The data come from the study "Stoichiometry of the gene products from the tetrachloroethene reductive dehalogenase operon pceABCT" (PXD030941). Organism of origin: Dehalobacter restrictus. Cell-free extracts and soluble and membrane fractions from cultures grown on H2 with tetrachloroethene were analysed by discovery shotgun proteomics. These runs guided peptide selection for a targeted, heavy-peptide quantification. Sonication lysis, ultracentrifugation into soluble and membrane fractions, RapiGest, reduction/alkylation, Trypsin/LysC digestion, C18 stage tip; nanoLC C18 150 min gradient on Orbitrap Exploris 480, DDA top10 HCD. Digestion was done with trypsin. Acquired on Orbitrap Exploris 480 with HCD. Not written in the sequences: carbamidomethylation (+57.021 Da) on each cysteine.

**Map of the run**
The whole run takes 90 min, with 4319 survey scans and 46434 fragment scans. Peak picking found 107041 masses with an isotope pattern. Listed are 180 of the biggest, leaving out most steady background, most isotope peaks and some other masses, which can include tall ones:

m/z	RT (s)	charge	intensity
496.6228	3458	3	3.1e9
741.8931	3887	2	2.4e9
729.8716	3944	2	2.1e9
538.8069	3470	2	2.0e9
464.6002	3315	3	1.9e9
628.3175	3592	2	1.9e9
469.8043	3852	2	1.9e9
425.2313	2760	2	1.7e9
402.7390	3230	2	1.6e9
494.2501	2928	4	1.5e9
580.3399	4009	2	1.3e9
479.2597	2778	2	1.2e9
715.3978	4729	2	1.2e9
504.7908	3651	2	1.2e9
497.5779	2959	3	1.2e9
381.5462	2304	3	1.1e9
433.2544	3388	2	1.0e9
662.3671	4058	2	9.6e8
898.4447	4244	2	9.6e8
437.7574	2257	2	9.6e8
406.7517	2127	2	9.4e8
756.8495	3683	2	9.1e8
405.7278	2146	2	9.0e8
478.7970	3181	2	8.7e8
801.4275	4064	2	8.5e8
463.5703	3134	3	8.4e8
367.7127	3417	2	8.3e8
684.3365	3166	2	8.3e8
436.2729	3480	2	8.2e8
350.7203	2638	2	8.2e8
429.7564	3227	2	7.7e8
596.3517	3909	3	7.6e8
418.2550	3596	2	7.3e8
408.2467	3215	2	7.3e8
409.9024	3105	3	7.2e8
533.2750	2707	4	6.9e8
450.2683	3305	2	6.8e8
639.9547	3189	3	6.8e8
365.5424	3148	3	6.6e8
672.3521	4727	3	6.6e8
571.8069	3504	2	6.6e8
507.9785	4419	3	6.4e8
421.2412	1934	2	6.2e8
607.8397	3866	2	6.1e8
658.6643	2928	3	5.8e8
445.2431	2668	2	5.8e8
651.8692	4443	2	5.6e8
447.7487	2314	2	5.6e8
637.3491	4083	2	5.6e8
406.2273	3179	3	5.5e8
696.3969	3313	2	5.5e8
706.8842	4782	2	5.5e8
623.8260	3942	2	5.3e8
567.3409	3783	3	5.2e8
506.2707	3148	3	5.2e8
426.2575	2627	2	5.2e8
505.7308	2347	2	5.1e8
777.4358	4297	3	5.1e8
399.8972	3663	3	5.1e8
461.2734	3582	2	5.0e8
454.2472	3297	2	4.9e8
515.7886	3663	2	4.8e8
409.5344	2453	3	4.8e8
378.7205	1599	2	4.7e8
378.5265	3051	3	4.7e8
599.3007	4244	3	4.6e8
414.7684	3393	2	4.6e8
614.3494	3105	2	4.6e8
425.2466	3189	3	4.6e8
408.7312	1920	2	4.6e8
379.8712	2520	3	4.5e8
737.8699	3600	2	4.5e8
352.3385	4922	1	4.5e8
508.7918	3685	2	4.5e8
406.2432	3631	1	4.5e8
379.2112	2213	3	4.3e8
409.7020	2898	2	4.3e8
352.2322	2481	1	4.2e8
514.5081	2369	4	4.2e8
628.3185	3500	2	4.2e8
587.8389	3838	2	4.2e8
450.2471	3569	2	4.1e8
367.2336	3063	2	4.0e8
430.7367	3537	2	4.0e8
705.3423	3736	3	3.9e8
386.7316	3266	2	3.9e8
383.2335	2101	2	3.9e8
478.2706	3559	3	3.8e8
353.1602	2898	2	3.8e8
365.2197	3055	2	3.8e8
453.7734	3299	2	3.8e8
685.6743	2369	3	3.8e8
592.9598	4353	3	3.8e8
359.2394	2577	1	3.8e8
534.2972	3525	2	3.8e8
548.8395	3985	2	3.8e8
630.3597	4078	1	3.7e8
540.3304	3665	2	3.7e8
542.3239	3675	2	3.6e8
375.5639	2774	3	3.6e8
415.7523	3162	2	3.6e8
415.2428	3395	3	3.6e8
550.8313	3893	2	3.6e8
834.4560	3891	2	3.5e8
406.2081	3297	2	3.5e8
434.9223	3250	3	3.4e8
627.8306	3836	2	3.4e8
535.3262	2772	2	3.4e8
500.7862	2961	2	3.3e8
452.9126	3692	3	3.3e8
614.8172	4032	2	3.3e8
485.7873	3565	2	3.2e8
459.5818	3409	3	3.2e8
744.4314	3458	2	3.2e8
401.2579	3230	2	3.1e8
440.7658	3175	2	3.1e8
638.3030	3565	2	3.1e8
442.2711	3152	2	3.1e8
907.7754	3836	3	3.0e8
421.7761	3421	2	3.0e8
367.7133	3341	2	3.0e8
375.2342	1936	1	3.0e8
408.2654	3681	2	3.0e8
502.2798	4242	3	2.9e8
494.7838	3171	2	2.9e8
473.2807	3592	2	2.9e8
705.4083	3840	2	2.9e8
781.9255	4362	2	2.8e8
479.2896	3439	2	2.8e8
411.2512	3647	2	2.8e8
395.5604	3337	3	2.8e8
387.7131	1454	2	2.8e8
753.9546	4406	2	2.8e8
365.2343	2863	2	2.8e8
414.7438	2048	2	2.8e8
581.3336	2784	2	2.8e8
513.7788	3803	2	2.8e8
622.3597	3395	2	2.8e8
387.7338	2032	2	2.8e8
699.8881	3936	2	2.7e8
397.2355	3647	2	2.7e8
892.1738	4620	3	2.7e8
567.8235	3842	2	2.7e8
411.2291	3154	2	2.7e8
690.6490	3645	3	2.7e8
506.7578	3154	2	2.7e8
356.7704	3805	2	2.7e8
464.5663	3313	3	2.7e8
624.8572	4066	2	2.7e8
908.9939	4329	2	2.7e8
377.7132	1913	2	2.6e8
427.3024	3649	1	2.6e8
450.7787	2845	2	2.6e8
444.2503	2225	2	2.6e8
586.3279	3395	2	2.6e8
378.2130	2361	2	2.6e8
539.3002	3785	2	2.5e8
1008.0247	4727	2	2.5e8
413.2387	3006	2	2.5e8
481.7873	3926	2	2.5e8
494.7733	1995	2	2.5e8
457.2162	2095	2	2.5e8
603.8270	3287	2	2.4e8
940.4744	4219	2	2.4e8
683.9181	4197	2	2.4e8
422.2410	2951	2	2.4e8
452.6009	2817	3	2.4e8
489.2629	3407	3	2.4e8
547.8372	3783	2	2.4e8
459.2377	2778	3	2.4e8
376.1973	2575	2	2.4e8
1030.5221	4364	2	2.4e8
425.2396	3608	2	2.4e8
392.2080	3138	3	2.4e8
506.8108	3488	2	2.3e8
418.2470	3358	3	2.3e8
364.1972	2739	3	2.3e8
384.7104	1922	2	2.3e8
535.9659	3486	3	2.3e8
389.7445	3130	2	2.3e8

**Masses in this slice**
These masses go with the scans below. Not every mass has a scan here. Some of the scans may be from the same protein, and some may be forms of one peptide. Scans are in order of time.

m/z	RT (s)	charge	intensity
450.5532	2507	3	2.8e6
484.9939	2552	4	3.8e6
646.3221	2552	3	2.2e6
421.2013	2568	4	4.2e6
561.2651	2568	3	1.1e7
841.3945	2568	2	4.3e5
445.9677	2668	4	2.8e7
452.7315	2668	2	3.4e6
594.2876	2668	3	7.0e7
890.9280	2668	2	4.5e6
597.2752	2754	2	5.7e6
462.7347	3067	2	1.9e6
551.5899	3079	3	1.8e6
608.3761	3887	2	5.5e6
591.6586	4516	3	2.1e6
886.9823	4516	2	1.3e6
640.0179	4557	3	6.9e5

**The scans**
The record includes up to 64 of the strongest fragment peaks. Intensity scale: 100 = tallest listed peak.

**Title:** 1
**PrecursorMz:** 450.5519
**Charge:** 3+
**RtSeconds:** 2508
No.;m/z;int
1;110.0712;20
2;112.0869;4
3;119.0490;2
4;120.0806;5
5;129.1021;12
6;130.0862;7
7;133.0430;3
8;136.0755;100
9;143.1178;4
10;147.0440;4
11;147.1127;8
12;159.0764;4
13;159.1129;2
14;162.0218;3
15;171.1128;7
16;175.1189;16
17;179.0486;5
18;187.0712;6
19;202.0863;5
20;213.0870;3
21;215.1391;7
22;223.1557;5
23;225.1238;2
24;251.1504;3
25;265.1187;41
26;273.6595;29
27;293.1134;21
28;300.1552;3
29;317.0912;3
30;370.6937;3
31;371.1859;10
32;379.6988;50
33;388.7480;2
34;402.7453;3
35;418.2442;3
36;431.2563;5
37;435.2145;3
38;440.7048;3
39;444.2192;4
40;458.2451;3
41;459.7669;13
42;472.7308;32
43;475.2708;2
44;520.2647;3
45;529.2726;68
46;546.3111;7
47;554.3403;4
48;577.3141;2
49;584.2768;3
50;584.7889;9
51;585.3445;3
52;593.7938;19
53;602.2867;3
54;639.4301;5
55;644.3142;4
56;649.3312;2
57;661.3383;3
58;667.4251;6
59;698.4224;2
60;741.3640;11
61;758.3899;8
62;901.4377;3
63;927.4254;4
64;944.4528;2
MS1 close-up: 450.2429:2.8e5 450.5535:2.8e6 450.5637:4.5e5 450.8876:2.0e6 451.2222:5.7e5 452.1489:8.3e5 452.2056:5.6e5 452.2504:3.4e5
Matches:
1. YELGEPDASGRR | 99%
From: NADPH-dependent glutamate synthase (gltA, A0A857DIQ5)
Fragment annotation: 112.0869 [imm(R-NH3)]; 136.0755 [imm(Y)]; 143.1178 [int(LG-CO)]; 159.0764 [int(AS)]; 171.1128 [int(LG)]; 175.1189 [y1]; 187.0712 [int(GE)]; 213.0870 [int(PD)]; 265.1187 [a2]; 273.6595 [y5 2+]; 293.1134 [b2]; 300.1552 [int(ELG)]; 370.6937 [y7-H2O 2+]; 371.1859 [y7-NH3 2+]; 379.6988 [y7 2+]; 435.2145 [y8-H2O 2+]; 444.2192 [y8 2+]; 458.2451 [y4-NH3]; 472.7308 [y9 2+]; 475.2708 [y4]; 520.2647 [y10-H2O 2+]; 529.2726 [y10 2+]; 546.3111 [y5]; 584.2768 [int(PDASGR)]; 584.7889 [y11-H2O 2+]; 593.7938 [y11 2+]; 644.3142 [y6-NH3]; 661.3383 [y6]; 741.3640 [y7-NH3]; 758.3899 [y7]; 927.4254 [y9-NH3]; 944.4528 [y9]

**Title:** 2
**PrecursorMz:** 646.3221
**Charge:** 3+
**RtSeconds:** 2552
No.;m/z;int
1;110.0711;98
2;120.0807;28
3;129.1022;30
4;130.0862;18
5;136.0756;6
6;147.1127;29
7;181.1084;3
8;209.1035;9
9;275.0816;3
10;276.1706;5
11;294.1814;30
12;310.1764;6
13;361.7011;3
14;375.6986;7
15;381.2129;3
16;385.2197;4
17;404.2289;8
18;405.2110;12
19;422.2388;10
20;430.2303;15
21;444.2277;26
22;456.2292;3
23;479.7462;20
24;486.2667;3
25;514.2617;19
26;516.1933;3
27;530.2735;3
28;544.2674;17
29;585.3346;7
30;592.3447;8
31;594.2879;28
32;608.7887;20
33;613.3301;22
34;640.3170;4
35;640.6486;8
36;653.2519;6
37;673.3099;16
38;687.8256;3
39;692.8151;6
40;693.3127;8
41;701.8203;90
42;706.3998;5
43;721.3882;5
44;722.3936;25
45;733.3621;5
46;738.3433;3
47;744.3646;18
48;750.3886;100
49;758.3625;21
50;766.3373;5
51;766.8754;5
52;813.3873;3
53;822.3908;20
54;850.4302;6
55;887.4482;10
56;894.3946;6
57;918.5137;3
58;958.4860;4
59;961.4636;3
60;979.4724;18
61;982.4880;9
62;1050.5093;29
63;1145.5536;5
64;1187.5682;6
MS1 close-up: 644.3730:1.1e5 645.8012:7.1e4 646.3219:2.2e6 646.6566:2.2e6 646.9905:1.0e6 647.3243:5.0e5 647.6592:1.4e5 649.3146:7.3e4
Matches:
1. RVEEVHHAEEEGIQFK | 99%
From: NADPH-dependent glutamate synthase (gltA, A0A857DIQ5)
Fragment annotation: 110.0711 [imm(H)]; 120.0807 [b2-NH3 2+]; 129.1022 [y1-H2O]; 130.0862 [y1-NH3]; 147.1127 [y1]; 181.1084 [int(HA-CO)]; 209.1035 [int(HA)]; 276.1706 [y2-H2O]; 294.1814 [y2]; 375.6986 [b6 2+]; 385.2197 [b3]; 404.2289 [y3-H2O]; 405.2110 [y3-NH3]; 422.2388 [y3]; 444.2277 [b7 2+]; 479.7462 [b8 2+]; 486.2667 [a4]; 514.2617 [b4]; 544.2674 [b9 2+]; 585.3346 [a5]; 592.3447 [y5]; 594.2879 [y10 2+]; 608.7887 [b10 2+]; 613.3301 [b5]; 640.3170 [prec-H2O 3+]; 640.6486 [prec-NH3 3+]; 673.3099 [b11 2+]; 692.8151 [b12-H2O 2+]; 693.3127 [b12-NH3 2+]; 701.8203 [b12 2+]; 721.3882 [y6]; 722.3936 [a6]; 733.3621 [b6-NH3]; 750.3886 [b6]; 758.3625 [b13 2+]; 813.3873 [b14-H2O 2+]; 822.3908 [b14 2+]; 850.4302 [y7]; 887.4482 [b7]; 958.4860 [b8]; 961.4636 [y8-H2O]; 979.4724 [y8]; 1050.5093 [y9]; 1187.5682 [y10]

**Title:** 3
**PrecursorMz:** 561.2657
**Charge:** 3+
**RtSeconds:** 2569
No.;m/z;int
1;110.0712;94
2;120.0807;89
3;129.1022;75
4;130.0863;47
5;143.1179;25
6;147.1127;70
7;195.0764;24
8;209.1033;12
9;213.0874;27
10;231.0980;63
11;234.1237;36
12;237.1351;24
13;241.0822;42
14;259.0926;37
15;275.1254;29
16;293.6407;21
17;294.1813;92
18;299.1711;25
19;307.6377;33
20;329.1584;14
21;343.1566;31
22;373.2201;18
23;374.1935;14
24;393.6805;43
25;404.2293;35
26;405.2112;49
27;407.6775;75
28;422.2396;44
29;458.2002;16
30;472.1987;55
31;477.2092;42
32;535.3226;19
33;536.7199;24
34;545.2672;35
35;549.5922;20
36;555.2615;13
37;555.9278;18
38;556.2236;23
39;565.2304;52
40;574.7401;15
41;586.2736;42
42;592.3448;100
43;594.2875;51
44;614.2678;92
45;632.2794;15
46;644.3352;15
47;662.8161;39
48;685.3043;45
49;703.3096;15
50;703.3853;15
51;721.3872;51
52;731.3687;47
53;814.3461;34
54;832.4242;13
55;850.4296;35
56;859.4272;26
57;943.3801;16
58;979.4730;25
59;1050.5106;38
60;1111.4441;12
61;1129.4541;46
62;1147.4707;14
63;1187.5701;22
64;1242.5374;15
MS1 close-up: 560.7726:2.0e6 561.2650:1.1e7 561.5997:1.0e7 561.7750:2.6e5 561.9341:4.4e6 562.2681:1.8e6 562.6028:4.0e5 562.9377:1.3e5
Relative to scan 2, this peptide measures about 255.17 Da lighter. Recurring here: scan 2's y3, y5, y6, y7, y8, y9, y10 and y10 2+. Moved by the same mass: scan 2's b4 to 259.0926 (b2 here), b7 to 632.2794 (b5 here), b8 to 703.3096 (b6 here).
Matches:
1. EEVHHAEEEGIQFK | 99%
From: NADPH-dependent glutamate synthase (gltA, A0A857DIQ5)
Fragment annotation: 110.0712 [imm(H)]; 120.0807 [imm(F)]; 129.1022 [y1-H2O]; 130.0863 [y1-NH3]; 147.1127 [y1]; 209.1033 [int(HA)]; 231.0980 [a2]; 237.1351 [int(VH)]; 241.0822 [b2-H2O]; 259.0926 [b2]; 275.1254 [int(HH)]; 294.1813 [y2]; 299.1711 [int(GIQ)]; 307.6377 [b5-H2O 2+]; 343.1566 [b6-H2O 2+]; 374.1935 [int(VHH)]; 404.2293 [y3-H2O]; 405.2112 [y3-NH3]; 407.6775 [b7-H2O 2+]; 422.2396 [y3]; 472.1987 [b8-H2O 2+]; 477.2092 [b4-H2O]; 535.3226 [y4]; 536.7199 [b9-H2O 2+]; 555.2615 [prec-H2O 3+]; 565.2304 [b10-H2O 2+]; 592.3448 [y5]; 594.2875 [y10 2+]; 614.2678 [b5-H2O]; 632.2794 [b5]; 662.8161 [y11 2+]; 685.3043 [b6-H2O]; 703.3096 [b6]; 721.3872 [y6]; 814.3461 [b7-H2O]; 832.4242 [y7-H2O]; 850.4296 [y7]; 979.4730 [y8]; 1050.5106 [y9]; 1129.4541 [b10-H2O]; 1147.4707 [b10]; 1187.5701 [y10]; 1242.5374 [b11-H2O]

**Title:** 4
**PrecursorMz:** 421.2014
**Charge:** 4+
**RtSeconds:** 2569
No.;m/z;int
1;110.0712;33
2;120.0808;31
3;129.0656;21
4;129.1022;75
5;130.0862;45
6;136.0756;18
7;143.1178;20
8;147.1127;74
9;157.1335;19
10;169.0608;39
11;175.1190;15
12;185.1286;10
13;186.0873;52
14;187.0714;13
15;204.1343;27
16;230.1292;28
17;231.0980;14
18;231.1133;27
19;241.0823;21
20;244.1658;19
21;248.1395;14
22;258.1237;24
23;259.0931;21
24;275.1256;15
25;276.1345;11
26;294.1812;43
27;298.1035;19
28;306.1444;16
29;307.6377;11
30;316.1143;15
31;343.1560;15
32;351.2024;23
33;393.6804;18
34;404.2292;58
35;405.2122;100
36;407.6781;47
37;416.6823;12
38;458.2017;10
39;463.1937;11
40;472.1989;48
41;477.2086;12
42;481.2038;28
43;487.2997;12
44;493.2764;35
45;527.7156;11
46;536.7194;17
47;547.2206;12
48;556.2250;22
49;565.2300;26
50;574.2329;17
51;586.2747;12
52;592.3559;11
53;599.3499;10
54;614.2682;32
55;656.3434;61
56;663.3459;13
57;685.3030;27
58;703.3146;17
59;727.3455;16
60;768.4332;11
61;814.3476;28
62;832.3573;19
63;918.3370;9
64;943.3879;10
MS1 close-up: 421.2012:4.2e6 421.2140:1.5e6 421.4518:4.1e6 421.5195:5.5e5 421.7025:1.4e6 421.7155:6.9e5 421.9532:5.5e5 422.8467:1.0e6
Same neutral mass as scan 3, at another charge and at about the same time. The peaks in common include scan 3's b2, b6, y1 and y2.
Matches:
1. EEVHHAEEEGIQFK | 99%
From: NADPH-dependent glutamate synthase (gltA, A0A857DIQ5)
Fragment annotation: 110.0712 [imm(H)]; 120.0808 [imm(F)]; 129.1022 [y1-H2O]; 130.0862 [y1-NH3]; 147.1127 [y1]; 169.0608 [int(EG-H2O)]; 187.0714 [int(EG)]; 231.0980 [a2]; 241.0823 [b2-H2O]; 248.1395 [int(QF-CO)]; 259.0931 [b2]; 275.1256 [int(HH)]; 276.1345 [int(QF)]; 294.1812 [y2]; 298.1035 [int(EEG-H2O)]; 307.6377 [b5-H2O 2+]; 316.1143 [int(EEG)]; 343.1560 [b6-H2O 2+]; 404.2292 [y3-H2O]; 405.2122 [y3-NH3]; 407.6781 [b7-H2O 2+]; 416.6823 [b7 2+]; 472.1989 [b8-H2O 2+]; 477.2086 [b4-H2O]; 481.2038 [b8 2+]; 536.7194 [b9-H2O 2+]; 565.2300 [b10-H2O 2+]; 574.2329 [b10 2+]; 614.2682 [b5-H2O]; 685.3030 [b6-H2O]; 703.3146 [b6]; 814.3476 [b7-H2O]; 832.3573 [b7]; 943.3879 [b8-H2O]

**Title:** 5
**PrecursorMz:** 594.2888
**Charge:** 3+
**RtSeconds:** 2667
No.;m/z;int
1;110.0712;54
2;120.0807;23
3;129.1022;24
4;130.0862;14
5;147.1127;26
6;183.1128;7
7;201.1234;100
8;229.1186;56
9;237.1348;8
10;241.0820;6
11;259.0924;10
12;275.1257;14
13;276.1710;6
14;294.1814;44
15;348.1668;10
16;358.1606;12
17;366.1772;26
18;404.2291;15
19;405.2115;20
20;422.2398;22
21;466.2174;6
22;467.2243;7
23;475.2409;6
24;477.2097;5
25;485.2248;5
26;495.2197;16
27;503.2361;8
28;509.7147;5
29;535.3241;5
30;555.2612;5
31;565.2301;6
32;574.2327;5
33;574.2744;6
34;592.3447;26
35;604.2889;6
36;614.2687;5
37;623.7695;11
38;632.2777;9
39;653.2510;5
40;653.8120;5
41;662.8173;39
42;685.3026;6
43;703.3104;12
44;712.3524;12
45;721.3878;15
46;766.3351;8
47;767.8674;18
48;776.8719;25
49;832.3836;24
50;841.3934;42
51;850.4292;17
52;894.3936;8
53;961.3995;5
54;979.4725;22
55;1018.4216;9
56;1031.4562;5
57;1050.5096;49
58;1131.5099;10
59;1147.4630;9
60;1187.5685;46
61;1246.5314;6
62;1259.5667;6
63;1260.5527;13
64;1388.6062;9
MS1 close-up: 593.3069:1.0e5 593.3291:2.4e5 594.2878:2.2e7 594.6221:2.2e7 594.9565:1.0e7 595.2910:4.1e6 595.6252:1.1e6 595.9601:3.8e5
Relative to scan 4, the neutral mass is about 99.07 Da heavier. The peaks in common include that scan's y1 and y2. Moved by the same mass, divided by the ion's charge: scan 4's b2 to 358.1606 (b3 here), b7 2+ to 466.2174 (b8 2+ here), b10 2+ to 623.7695 (b11 2+ here).
Matches:
1. VEEVHHAEEEGIQFK | 99%
From: NADPH-dependent glutamate synthase (gltA, A0A857DIQ5)
Fragment annotation: 110.0712 [imm(H)]; 120.0807 [imm(F)]; 129.1022 [y1-H2O]; 130.0862 [y1-NH3]; 147.1127 [y1]; 201.1234 [a2]; 229.1186 [b2]; 237.1348 [int(VH)]; 241.0820 [int(EE-H2O)]; 259.0924 [int(EE)]; 275.1257 [int(HH)]; 276.1710 [y2-H2O]; 294.1814 [y2]; 358.1606 [b3]; 366.1772 [b6 2+]; 404.2291 [y3-H2O]; 405.2115 [y3-NH3]; 422.2398 [y3]; 466.2174 [b8 2+]; 495.2197 [int(EEVH)]; 503.2361 [int(EVHH)]; 535.3241 [y4]; 592.3447 [y5]; 623.7695 [b11 2+]; 653.8120 [y11-H2O 2+]; 662.8173 [y11 2+]; 712.3524 [y12 2+]; 721.3878 [y6]; 767.8674 [y13-H2O 2+]; 776.8719 [y13 2+]; 832.3836 [y14-H2O 2+]; 841.3934 [y14 2+]; 850.4292 [y7]; 979.4725 [y8]; 1050.5096 [y9]; 1187.5685 [y10]; 1246.5314 [b11]

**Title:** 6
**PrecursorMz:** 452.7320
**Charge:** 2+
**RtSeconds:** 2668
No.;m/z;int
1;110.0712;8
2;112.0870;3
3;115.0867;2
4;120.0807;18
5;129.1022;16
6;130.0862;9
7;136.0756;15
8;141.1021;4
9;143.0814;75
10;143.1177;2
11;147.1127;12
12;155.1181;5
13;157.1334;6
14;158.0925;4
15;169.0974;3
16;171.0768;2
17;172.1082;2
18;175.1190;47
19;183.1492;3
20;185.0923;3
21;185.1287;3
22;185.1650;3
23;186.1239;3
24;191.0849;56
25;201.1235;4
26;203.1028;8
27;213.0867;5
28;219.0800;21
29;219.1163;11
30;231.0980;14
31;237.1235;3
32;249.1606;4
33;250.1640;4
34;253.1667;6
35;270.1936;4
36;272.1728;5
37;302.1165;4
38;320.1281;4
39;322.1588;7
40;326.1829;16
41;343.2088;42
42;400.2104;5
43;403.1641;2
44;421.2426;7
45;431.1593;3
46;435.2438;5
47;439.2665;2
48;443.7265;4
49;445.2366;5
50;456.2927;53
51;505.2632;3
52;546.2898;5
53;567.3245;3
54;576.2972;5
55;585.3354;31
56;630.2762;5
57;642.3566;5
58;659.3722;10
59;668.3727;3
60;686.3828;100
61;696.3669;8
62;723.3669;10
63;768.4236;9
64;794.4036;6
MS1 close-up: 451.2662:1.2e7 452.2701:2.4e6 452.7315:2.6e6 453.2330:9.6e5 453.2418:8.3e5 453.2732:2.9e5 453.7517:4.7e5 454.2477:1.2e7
Matches:
1. SMTELPAR | 99%
From: NADPH-dependent glutamate synthase (gltA, A0A857DIQ5)
Fragment annotation: 112.0870 [imm(R-NH3)]; 141.1021 [int(PA-CO)]; 158.0925 [y1-NH3]; 169.0974 [int(PA)]; 175.1190 [y1]; 191.0849 [a2]; 203.1028 [int(TE-CO)]; 213.0867 [int(TE-H2O)]; 219.0800 [b2]; 231.0980 [int(TE)]; 302.1165 [b3-H2O]; 320.1281 [b3]; 326.1829 [y3-NH3]; 343.2088 [y3]; 400.2104 [y7-H2O 2+]; 431.1593 [b4-H2O]; 439.2665 [y4-NH3]; 443.7265 [prec-H2O 2+]; 456.2927 [y4]; 567.3245 [y5-H2O]; 585.3354 [y5]; 668.3727 [y6-H2O]; 686.3828 [y6]

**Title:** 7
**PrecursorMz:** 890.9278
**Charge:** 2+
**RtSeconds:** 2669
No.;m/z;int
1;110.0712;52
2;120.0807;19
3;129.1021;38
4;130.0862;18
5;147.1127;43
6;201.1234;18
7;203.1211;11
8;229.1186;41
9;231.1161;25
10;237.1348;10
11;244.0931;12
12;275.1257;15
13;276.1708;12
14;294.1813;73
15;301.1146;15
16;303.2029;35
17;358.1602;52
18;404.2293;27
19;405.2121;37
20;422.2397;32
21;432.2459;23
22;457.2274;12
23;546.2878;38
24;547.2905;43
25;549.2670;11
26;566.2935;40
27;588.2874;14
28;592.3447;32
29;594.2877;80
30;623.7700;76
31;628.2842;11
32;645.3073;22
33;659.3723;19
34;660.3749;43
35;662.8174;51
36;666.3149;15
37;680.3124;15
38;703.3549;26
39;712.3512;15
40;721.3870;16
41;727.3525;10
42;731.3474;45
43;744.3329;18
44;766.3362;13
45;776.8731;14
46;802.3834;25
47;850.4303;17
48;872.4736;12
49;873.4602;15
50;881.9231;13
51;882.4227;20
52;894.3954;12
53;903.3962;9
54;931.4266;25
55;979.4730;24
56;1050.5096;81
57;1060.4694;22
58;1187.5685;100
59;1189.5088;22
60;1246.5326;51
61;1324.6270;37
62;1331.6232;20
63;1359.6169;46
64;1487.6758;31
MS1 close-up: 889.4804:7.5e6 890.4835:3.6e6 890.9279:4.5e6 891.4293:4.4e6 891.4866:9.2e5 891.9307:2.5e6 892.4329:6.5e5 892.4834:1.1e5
The same neutral mass as scan 5, at another charge and at about the same time. Recurring here: scan 5's y6, y7, y8, y9, y10, y11 2+, y12 2+ and y13 2+.
Matches:
1. VEEVHHAEEEGIQFK | 99%
From: NADPH-dependent glutamate synthase (gltA, A0A857DIQ5)
Fragment annotation: 110.0712 [imm(H)]; 120.0807 [imm(F)]; 129.1021 [y1-H2O]; 130.0862 [y1-NH3]; 147.1127 [y1]; 201.1234 [a2]; 229.1186 [b2]; 237.1348 [int(VH)]; 275.1257 [int(HH)]; 276.1708 [y2-H2O]; 294.1813 [y2]; 358.1602 [b3]; 404.2293 [y3-H2O]; 405.2121 [y3-NH3]; 422.2397 [y3]; 457.2274 [b4]; 566.2935 [a5]; 592.3447 [y5]; 594.2877 [b5]; 623.7700 [b11 2+]; 662.8174 [y11 2+]; 680.3124 [b12 2+]; 703.3549 [a6]; 712.3512 [y12 2+]; 721.3870 [y6]; 731.3474 [b6]; 776.8731 [y13 2+]; 802.3834 [b7]; 850.4303 [y7]; 881.9231 [prec-H2O 2+]; 882.4227 [prec-NH3 2+]; 931.4266 [b8]; 979.4730 [y8]; 1050.5096 [y9]; 1060.4694 [b9]; 1187.5685 [y10]; 1189.5088 [b10]; 1246.5326 [b11]; 1324.6270 [y11]; 1331.6232 [a12]; 1359.6169 [b12]; 1487.6758 [b13]

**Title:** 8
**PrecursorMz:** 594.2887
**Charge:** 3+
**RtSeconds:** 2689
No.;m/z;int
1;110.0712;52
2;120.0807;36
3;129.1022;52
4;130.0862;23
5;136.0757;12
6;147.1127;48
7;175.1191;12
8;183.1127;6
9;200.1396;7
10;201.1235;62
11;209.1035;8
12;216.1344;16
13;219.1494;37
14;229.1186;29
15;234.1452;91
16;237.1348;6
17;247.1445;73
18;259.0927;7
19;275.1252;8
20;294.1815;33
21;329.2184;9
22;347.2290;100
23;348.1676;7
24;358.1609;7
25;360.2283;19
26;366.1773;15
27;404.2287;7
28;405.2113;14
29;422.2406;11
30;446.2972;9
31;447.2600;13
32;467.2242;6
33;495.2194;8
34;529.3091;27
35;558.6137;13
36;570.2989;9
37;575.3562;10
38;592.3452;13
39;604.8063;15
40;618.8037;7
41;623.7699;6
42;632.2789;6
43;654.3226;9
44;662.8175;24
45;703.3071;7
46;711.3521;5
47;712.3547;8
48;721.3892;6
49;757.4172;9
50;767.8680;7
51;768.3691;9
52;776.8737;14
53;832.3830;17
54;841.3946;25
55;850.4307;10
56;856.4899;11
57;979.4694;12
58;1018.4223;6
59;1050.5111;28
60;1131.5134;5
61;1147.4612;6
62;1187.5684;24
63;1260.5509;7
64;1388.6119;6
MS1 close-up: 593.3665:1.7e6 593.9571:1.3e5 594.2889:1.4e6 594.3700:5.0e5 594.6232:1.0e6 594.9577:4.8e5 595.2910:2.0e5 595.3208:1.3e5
Same precursor as scan 5 and at about the same time. Shared peaks include scan 5's y7, y8, y9, y10, y11 2+, y12 2+, y13 2+ and y14 2+.
Matches:
1. VEEVHHAEEEGIQFK | 99%
From: NADPH-dependent glutamate synthase (gltA, A0A857DIQ5)
Fragment annotation: 110.0712 [imm(H)]; 120.0807 [imm(F)]; 129.1022 [y1-H2O]; 130.0862 [y1-NH3]; 147.1127 [y1]; 201.1235 [a2]; 209.1035 [int(HA)]; 229.1186 [b2]; 237.1348 [int(VH)]; 259.0927 [int(EE)]; 275.1252 [int(HH)]; 294.1815 [y2]; 358.1609 [b3]; 366.1773 [b6 2+]; 404.2287 [y3-H2O]; 405.2113 [y3-NH3]; 422.2406 [y3]; 495.2194 [int(EEVH)]; 592.3452 [y5]; 623.7699 [b11 2+]; 662.8175 [y11 2+]; 712.3547 [y12 2+]; 721.3892 [y6]; 767.8680 [y13-H2O 2+]; 768.3691 [y13-H2O 2+ 13C]; 776.8737 [y13 2+]; 832.3830 [y14-H2O 2+]; 841.3946 [y14 2+]; 850.4307 [y7]; 979.4694 [y8]; 1050.5111 [y9]; 1187.5684 [y10]

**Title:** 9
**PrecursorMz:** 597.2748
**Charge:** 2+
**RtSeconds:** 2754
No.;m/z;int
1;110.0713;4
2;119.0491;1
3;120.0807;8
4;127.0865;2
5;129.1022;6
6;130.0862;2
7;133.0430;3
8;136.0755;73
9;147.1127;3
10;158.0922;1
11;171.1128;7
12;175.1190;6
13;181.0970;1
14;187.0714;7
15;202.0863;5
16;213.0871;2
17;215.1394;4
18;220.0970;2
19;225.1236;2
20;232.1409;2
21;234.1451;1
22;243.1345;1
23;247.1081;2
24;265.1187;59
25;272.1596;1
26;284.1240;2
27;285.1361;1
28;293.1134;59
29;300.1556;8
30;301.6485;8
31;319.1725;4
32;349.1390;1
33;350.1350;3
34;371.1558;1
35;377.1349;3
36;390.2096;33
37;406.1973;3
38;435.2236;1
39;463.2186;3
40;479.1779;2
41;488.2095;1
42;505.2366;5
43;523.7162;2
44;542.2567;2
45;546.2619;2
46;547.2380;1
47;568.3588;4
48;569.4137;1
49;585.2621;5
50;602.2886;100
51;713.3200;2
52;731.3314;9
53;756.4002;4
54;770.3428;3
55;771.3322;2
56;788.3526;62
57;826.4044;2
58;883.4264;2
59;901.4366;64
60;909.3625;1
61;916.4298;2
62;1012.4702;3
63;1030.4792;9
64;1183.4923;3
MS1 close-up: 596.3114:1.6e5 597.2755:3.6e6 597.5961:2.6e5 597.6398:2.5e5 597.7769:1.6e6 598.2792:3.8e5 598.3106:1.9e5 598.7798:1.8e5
Relative to scan 1, this peptide measures about 156.10 Da lighter. Shared peaks include scan 1's b2 and y1. Shifted by that mass, divided by the ion's charge: that scan's y4 to 319.1725 (y3 here), y5 to 390.2096 (y4 here), y6 to 505.2366 (y5 here), y7 to 602.2886 (y6 here), y7 2+ to 301.6485 (y6 2+ here).
Matches:
1. YELGEPDASGR | 99%
From: NADPH-dependent glutamate synthase (gltA, A0A857DIQ5)
Fragment annotation: 136.0755 [imm(Y)]; 158.0922 [y1-NH3]; 171.1128 [int(LG)]; 175.1190 [y1]; 187.0714 [int(GE)]; 213.0871 [int(PD)]; 215.1394 [int(EL-CO)]; 225.1236 [int(EL-H2O)]; 232.1409 [y2]; 243.1345 [int(EL)]; 265.1187 [a2]; 284.1240 [int(GEP)]; 293.1134 [b2]; 300.1556 [int(ELG)]; 301.6485 [y6 2+]; 319.1725 [y3]; 371.1558 [int(PDAS)]; 390.2096 [y4]; 406.1973 [b3]; 435.2236 [a4]; 463.2186 [b4]; 488.2095 [y5-NH3]; 505.2366 [y5]; 585.2621 [y6-NH3]; 602.2886 [y6]; 713.3200 [y7-H2O]; 731.3314 [y7]; 770.3428 [y8-H2O]; 771.3322 [y8-NH3]; 788.3526 [y8]; 883.4264 [y9-H2O]; 901.4366 [y9]; 1012.4702 [y10-H2O]; 1030.4792 [y10]

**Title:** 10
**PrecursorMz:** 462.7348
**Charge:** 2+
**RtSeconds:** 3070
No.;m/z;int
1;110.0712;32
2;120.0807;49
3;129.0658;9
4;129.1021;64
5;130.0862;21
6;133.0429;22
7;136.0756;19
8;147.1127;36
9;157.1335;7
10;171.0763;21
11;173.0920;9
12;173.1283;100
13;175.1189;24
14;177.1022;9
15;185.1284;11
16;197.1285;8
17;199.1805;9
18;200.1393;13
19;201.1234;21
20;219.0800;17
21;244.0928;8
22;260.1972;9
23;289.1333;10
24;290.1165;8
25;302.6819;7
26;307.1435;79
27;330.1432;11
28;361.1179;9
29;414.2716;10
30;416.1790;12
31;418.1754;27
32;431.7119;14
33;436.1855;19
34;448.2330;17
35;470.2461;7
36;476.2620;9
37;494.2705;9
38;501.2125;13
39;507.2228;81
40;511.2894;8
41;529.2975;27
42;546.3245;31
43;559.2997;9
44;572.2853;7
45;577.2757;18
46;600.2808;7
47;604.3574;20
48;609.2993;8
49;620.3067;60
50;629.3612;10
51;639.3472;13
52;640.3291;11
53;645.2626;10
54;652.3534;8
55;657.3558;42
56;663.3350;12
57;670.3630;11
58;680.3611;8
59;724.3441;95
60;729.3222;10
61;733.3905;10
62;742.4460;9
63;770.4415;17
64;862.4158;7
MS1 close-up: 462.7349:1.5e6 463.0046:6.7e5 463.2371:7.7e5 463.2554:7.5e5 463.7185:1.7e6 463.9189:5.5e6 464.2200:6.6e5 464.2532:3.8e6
Matches:
1. TVFECIR | 95%
From: Methyltetrahydrofolate--corrinoid methyltransferase (GQ588_07155, A0A857DI83)
Fragment annotation: 120.0807 [imm(F)]; 133.0429 [imm(C(cam))]; 173.1283 [a2]; 175.1189 [y1]; 201.1234 [b2]; 448.2330 [y3]; 577.2757 [y4]; 724.3441 [y5]

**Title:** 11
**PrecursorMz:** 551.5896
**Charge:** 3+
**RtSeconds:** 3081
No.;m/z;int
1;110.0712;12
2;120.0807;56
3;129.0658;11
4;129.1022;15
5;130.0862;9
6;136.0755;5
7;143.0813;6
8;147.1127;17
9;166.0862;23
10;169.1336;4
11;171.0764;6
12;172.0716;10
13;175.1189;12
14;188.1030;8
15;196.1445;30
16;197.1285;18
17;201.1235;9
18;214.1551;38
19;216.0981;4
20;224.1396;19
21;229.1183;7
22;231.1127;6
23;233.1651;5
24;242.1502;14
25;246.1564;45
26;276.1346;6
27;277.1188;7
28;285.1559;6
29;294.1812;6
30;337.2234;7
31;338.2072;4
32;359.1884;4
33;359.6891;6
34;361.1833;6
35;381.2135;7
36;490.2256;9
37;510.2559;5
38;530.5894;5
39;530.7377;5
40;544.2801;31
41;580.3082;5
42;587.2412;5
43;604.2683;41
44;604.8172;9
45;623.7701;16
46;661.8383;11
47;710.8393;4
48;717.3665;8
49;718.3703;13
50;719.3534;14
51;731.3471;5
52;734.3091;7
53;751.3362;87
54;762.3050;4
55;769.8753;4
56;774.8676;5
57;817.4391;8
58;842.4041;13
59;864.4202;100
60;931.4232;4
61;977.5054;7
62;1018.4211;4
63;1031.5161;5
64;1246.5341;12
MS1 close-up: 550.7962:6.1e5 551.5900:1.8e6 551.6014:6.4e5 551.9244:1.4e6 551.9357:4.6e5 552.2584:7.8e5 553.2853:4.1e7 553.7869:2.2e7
Relative to scan 7, the neutral mass is about 128.09 Da lighter. The peaks in common include that scan's b2, b6, b8, b11 and b11 2+. Moved by the same mass: that scan's y2 to 166.0862 (y1 here).
Matches:
1. VEEVHHAEEEGIQF | 85%
From: NADPH-dependent glutamate synthase (gltA, A0A857DIQ5)
Fragment annotation: 110.0712 [imm(H)]; 120.0807 [imm(F)]; 166.0862 [y1]; 201.1235 [a2]; 229.1183 [b2]; 276.1346 [y2-H2O]; 277.1188 [y2-NH3]; 530.7377 [b9 2+]; 623.7701 [b11 2+]; 731.3471 [b6]; 931.4232 [b8]; 1246.5341 [b11]

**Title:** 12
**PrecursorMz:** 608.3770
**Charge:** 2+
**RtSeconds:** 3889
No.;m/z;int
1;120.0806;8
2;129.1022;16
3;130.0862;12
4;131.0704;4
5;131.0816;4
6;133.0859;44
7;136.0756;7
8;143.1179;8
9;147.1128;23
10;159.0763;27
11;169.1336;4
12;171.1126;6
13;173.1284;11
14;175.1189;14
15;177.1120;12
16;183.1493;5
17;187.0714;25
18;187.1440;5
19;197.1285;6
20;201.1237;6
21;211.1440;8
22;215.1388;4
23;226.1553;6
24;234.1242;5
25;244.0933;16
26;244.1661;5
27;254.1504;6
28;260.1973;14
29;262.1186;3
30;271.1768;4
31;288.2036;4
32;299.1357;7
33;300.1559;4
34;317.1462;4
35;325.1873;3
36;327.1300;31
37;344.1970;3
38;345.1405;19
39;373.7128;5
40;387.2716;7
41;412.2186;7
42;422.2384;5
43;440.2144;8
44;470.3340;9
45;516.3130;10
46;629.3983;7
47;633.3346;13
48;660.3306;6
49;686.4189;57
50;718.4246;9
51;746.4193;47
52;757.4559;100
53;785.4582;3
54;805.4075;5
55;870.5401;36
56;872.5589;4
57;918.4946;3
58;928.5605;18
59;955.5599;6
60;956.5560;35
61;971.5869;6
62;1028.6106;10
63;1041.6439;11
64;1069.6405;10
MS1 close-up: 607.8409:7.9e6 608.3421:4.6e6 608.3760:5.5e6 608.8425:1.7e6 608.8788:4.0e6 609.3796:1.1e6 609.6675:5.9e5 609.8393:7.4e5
Matches:
1. RLESFLPLIK | 80%
From: Methyltetrahydrofolate--corrinoid methyltransferase (GQ588_07155, A0A857DI83), if the peptide is right
Fragment annotation: 120.0806 [imm(F)]; 129.1022 [y1-H2O]; 130.0862 [y1-NH3]; 147.1128 [y1]; 260.1973 [y2]; 373.7128 [b6 2+]; 422.2384 [b7 2+]; 470.3340 [y4]; 633.3346 [b5]; 718.4246 [a6]; 746.4193 [b6]; 928.5605 [a8]; 956.5560 [b8]; 1041.6439 [a9]; 1069.6405 [b9]
Probable second peptide in the scan: DAGTIAGLEVLR, 2+, precursor 607.84. Ions: 175.1189 [y1]; 187.0714 [b2]; 244.0933 [b3]; 288.2036 [y2]; 345.1405 [b4]; 387.2716 [y3]; 516.3130 [y4]; 629.3983 [y5]; 686.4189 [y6]; 757.4559 [y7]; 870.5401 [y8]; 971.5869 [y9]; 1028.6106 [y10]

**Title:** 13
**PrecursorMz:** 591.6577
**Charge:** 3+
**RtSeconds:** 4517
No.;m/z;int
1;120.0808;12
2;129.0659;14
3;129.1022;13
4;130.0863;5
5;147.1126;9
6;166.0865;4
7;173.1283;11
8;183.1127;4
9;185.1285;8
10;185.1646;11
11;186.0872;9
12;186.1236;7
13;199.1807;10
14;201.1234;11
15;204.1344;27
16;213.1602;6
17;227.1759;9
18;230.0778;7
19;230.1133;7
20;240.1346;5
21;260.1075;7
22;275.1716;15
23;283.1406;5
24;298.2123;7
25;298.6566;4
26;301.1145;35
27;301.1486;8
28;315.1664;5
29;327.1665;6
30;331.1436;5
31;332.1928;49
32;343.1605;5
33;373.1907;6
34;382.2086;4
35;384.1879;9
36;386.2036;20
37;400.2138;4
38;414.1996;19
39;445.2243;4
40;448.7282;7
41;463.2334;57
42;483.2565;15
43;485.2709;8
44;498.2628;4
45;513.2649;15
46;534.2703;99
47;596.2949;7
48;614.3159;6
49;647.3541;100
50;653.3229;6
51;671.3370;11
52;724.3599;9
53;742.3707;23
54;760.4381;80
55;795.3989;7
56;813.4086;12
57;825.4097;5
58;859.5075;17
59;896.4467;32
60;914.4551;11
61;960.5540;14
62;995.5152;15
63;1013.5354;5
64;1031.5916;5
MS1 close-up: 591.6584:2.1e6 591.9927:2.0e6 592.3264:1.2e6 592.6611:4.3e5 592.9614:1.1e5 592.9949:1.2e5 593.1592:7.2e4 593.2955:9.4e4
Matches:
1. AGGDIVTGAATVILAMGAGK | 99%
From: NADPH-dependent glutamate synthase (gltA, A0A857DIQ5)
Fragment annotation: 129.0659 [b2]; 129.1022 [y1-H2O]; 130.0863 [y1-NH3]; 147.1126 [y1]; 173.1283 [int(VT-CO)]; 183.1127 [int(VT-H2O)]; 185.1285 [int(LA)]; 185.1646 [int(IV-CO)]; 186.0872 [b3]; 186.1236 [y2-H2O]; 199.1807 [int(IL-CO)]; 201.1234 [int(VT)]; 204.1344 [y2]; 213.1602 [int(IV)]; 227.1759 [int(IL)]; 230.0778 [int(GGD)]; 230.1133 [int(TGA)]; 260.1075 [int(AMG)]; 275.1716 [y3]; 298.2123 [int(ILA)]; 301.1145 [b4]; 301.1486 [int(TGAA)]; 315.1664 [y4-NH3]; 331.1436 [int(AMGA)]; 332.1928 [y4]; 343.1605 [int(GGDI)]; 373.1907 [int(LAMG)]; 386.2036 [a5]; 414.1996 [b5]; 463.2334 [y5]; 485.2709 [a6]; 513.2649 [b6]; 534.2703 [y6]; 614.3159 [b7]; 647.3541 [y7]; 653.3229 [b8-H2O]; 671.3370 [b8]; 724.3599 [b9-H2O]; 742.3707 [b9]; 760.4381 [y8]; 795.3989 [b10-H2O]; 813.4086 [b10]; 859.5075 [y9]; 896.4467 [b11-H2O]; 914.4551 [b11]; 960.5540 [y10]; 995.5152 [b12-H2O]; 1013.5354 [b12]; 1031.5916 [y11]

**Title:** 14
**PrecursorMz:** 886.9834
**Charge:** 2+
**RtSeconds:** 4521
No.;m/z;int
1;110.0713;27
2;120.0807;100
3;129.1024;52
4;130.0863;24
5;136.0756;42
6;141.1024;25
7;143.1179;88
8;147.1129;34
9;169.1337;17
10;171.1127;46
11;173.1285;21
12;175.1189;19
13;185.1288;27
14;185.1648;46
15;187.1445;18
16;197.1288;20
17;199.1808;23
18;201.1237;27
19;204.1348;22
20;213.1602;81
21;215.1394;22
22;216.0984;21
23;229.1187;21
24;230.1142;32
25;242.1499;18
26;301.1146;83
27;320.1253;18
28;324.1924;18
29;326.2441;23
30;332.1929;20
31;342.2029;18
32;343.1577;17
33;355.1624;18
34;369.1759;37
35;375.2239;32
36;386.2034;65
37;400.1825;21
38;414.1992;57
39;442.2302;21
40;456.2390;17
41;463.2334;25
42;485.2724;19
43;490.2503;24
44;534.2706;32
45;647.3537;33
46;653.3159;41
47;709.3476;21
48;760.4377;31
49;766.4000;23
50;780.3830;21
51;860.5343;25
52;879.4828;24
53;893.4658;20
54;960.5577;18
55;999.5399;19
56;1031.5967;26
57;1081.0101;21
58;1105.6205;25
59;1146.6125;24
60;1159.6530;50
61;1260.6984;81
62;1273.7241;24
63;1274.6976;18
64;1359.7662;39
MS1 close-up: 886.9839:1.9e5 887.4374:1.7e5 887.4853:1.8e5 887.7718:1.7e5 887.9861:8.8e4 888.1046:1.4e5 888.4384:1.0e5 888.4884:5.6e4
The same neutral mass as scan 13, at another charge and at about the same time. Recurring here: that scan's y2, y4, y5, y6, y7, y8, y10 and y11.
Matches:
1. AGGDIVTGAATVILAMGAGK | 99%
From: NADPH-dependent glutamate synthase (gltA, A0A857DIQ5)
Fragment annotation: 129.1024 [y1-H2O]; 130.0863 [y1-NH3]; 147.1129 [y1]; 204.1348 [y2]; 230.1142 [int(TGA)]; 301.1146 [b4]; 326.2441 [int(VIL)]; 332.1929 [y4]; 386.2034 [a5]; 414.1992 [b5]; 463.2334 [y5]; 534.2706 [y6]; 647.3537 [y7]; 760.4377 [y8]; 960.5577 [y10]; 1031.5967 [y11]; 1159.6530 [y13]; 1260.6984 [y14]; 1359.7662 [y15]

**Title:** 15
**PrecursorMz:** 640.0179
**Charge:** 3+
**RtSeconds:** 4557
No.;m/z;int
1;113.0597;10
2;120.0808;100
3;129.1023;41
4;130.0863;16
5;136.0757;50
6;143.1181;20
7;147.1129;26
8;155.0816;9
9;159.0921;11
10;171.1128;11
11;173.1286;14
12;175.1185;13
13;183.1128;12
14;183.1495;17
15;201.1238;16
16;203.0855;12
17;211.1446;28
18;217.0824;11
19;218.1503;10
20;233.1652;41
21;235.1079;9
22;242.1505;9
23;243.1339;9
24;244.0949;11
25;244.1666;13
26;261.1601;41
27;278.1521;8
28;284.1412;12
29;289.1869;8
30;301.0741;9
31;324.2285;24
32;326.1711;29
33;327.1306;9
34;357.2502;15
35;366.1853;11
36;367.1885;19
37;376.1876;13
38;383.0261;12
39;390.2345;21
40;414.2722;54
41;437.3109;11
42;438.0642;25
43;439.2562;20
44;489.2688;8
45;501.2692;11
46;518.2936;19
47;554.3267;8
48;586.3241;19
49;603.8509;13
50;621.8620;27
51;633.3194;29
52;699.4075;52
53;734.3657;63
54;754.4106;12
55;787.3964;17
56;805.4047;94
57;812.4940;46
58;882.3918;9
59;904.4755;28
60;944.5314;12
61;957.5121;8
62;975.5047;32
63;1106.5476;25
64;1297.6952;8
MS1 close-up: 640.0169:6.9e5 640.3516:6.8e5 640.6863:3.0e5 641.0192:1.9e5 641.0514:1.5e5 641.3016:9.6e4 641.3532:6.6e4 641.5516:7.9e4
Matches:
1. IFIDPLIMAVATDQTAAK | 99%
From: Methyltetrahydrofolate--corrinoid methyltransferase (GQ588_07155, A0A857DI83)
Fragment annotation: 120.0808 [imm(F)]; 129.1023 [y1-H2O]; 130.0863 [y1-NH3]; 143.1181 [int(AV-CO)]; 147.1129 [y1]; 171.1128 [int(AV)]; 183.1495 [int(PL-CO)]; 201.1238 [y2-NH3]; 203.0855 [int(MA)]; 211.1446 [int(PL)]; 217.0824 [int(TD)]; 218.1503 [y2]; 233.1652 [a2]; 242.1505 [int(AVA)]; 244.0949 [int(DQ)]; 261.1601 [b2]; 289.1869 [y3]; 324.2285 [int(PLI)]; 326.1711 [int(IDP)]; 376.1876 [int(FID)]; 390.2345 [y4]; 439.2562 [int(IDPL)]; 489.2688 [b4]; 501.2692 [y5-NH3]; 518.2936 [y5]; 586.3241 [b5]; 633.3194 [y6]; 699.4075 [b6]; 734.3657 [y7]; 787.3964 [y8-H2O]; 805.4047 [y8]; 812.4940 [b7]; 904.4755 [y9]; 975.5047 [y10]; 1106.5476 [y11]

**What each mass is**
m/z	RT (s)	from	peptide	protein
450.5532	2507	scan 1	YELGEPDASGRR	gltA
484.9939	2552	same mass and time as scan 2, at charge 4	RVEEVHHAEEEGIQFK	gltA
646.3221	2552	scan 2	RVEEVHHAEEEGIQFK	gltA
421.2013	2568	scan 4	EEVHHAEEEGIQFK	gltA
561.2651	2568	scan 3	EEVHHAEEEGIQFK	gltA
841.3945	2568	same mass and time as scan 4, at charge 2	EEVHHAEEEGIQFK	gltA
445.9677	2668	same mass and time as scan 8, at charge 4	VEEVHHAEEEGIQFK	gltA
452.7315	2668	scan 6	SMTELPAR	gltA
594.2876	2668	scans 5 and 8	VEEVHHAEEEGIQFK	gltA
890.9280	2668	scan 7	VEEVHHAEEEGIQFK	gltA
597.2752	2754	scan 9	YELGEPDASGR	gltA
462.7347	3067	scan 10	TVFECIR	Methyltetrahydrofolate--corrinoid methyltransferase (A0A857DI83)
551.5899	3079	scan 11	VEEVHHAEEEGIQF	gltA
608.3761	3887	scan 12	RLESFLPLIK (uncertain)	Methyltetrahydrofolate--corrinoid methyltransferase (A0A857DI83), if the peptide is right
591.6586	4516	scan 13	AGGDIVTGAATVILAMGAGK	gltA
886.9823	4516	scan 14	AGGDIVTGAATVILAMGAGK	gltA
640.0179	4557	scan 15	IFIDPLIMAVATDQTAAK	Methyltetrahydrofolate--corrinoid methyltransferase (A0A857DI83)

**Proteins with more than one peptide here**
- Scans 1, 2, 3, 4, 5, 6, 7, 8, 9, 11, 13 and 14: 8 peptides of NADPH-dependent glutamate synthase (gltA, A0A857DIQ5). These scans cover residues 313-335, 359-370 and 430-449 of its 462 residues.
- Scans 10 and 15: 2 peptides of Methyltetrahydrofolate--corrinoid methyltransferase (GQ588_07155, A0A857DI83). These scans cover residues 159-183 of its 268 residues. Scan 12 may belong here too.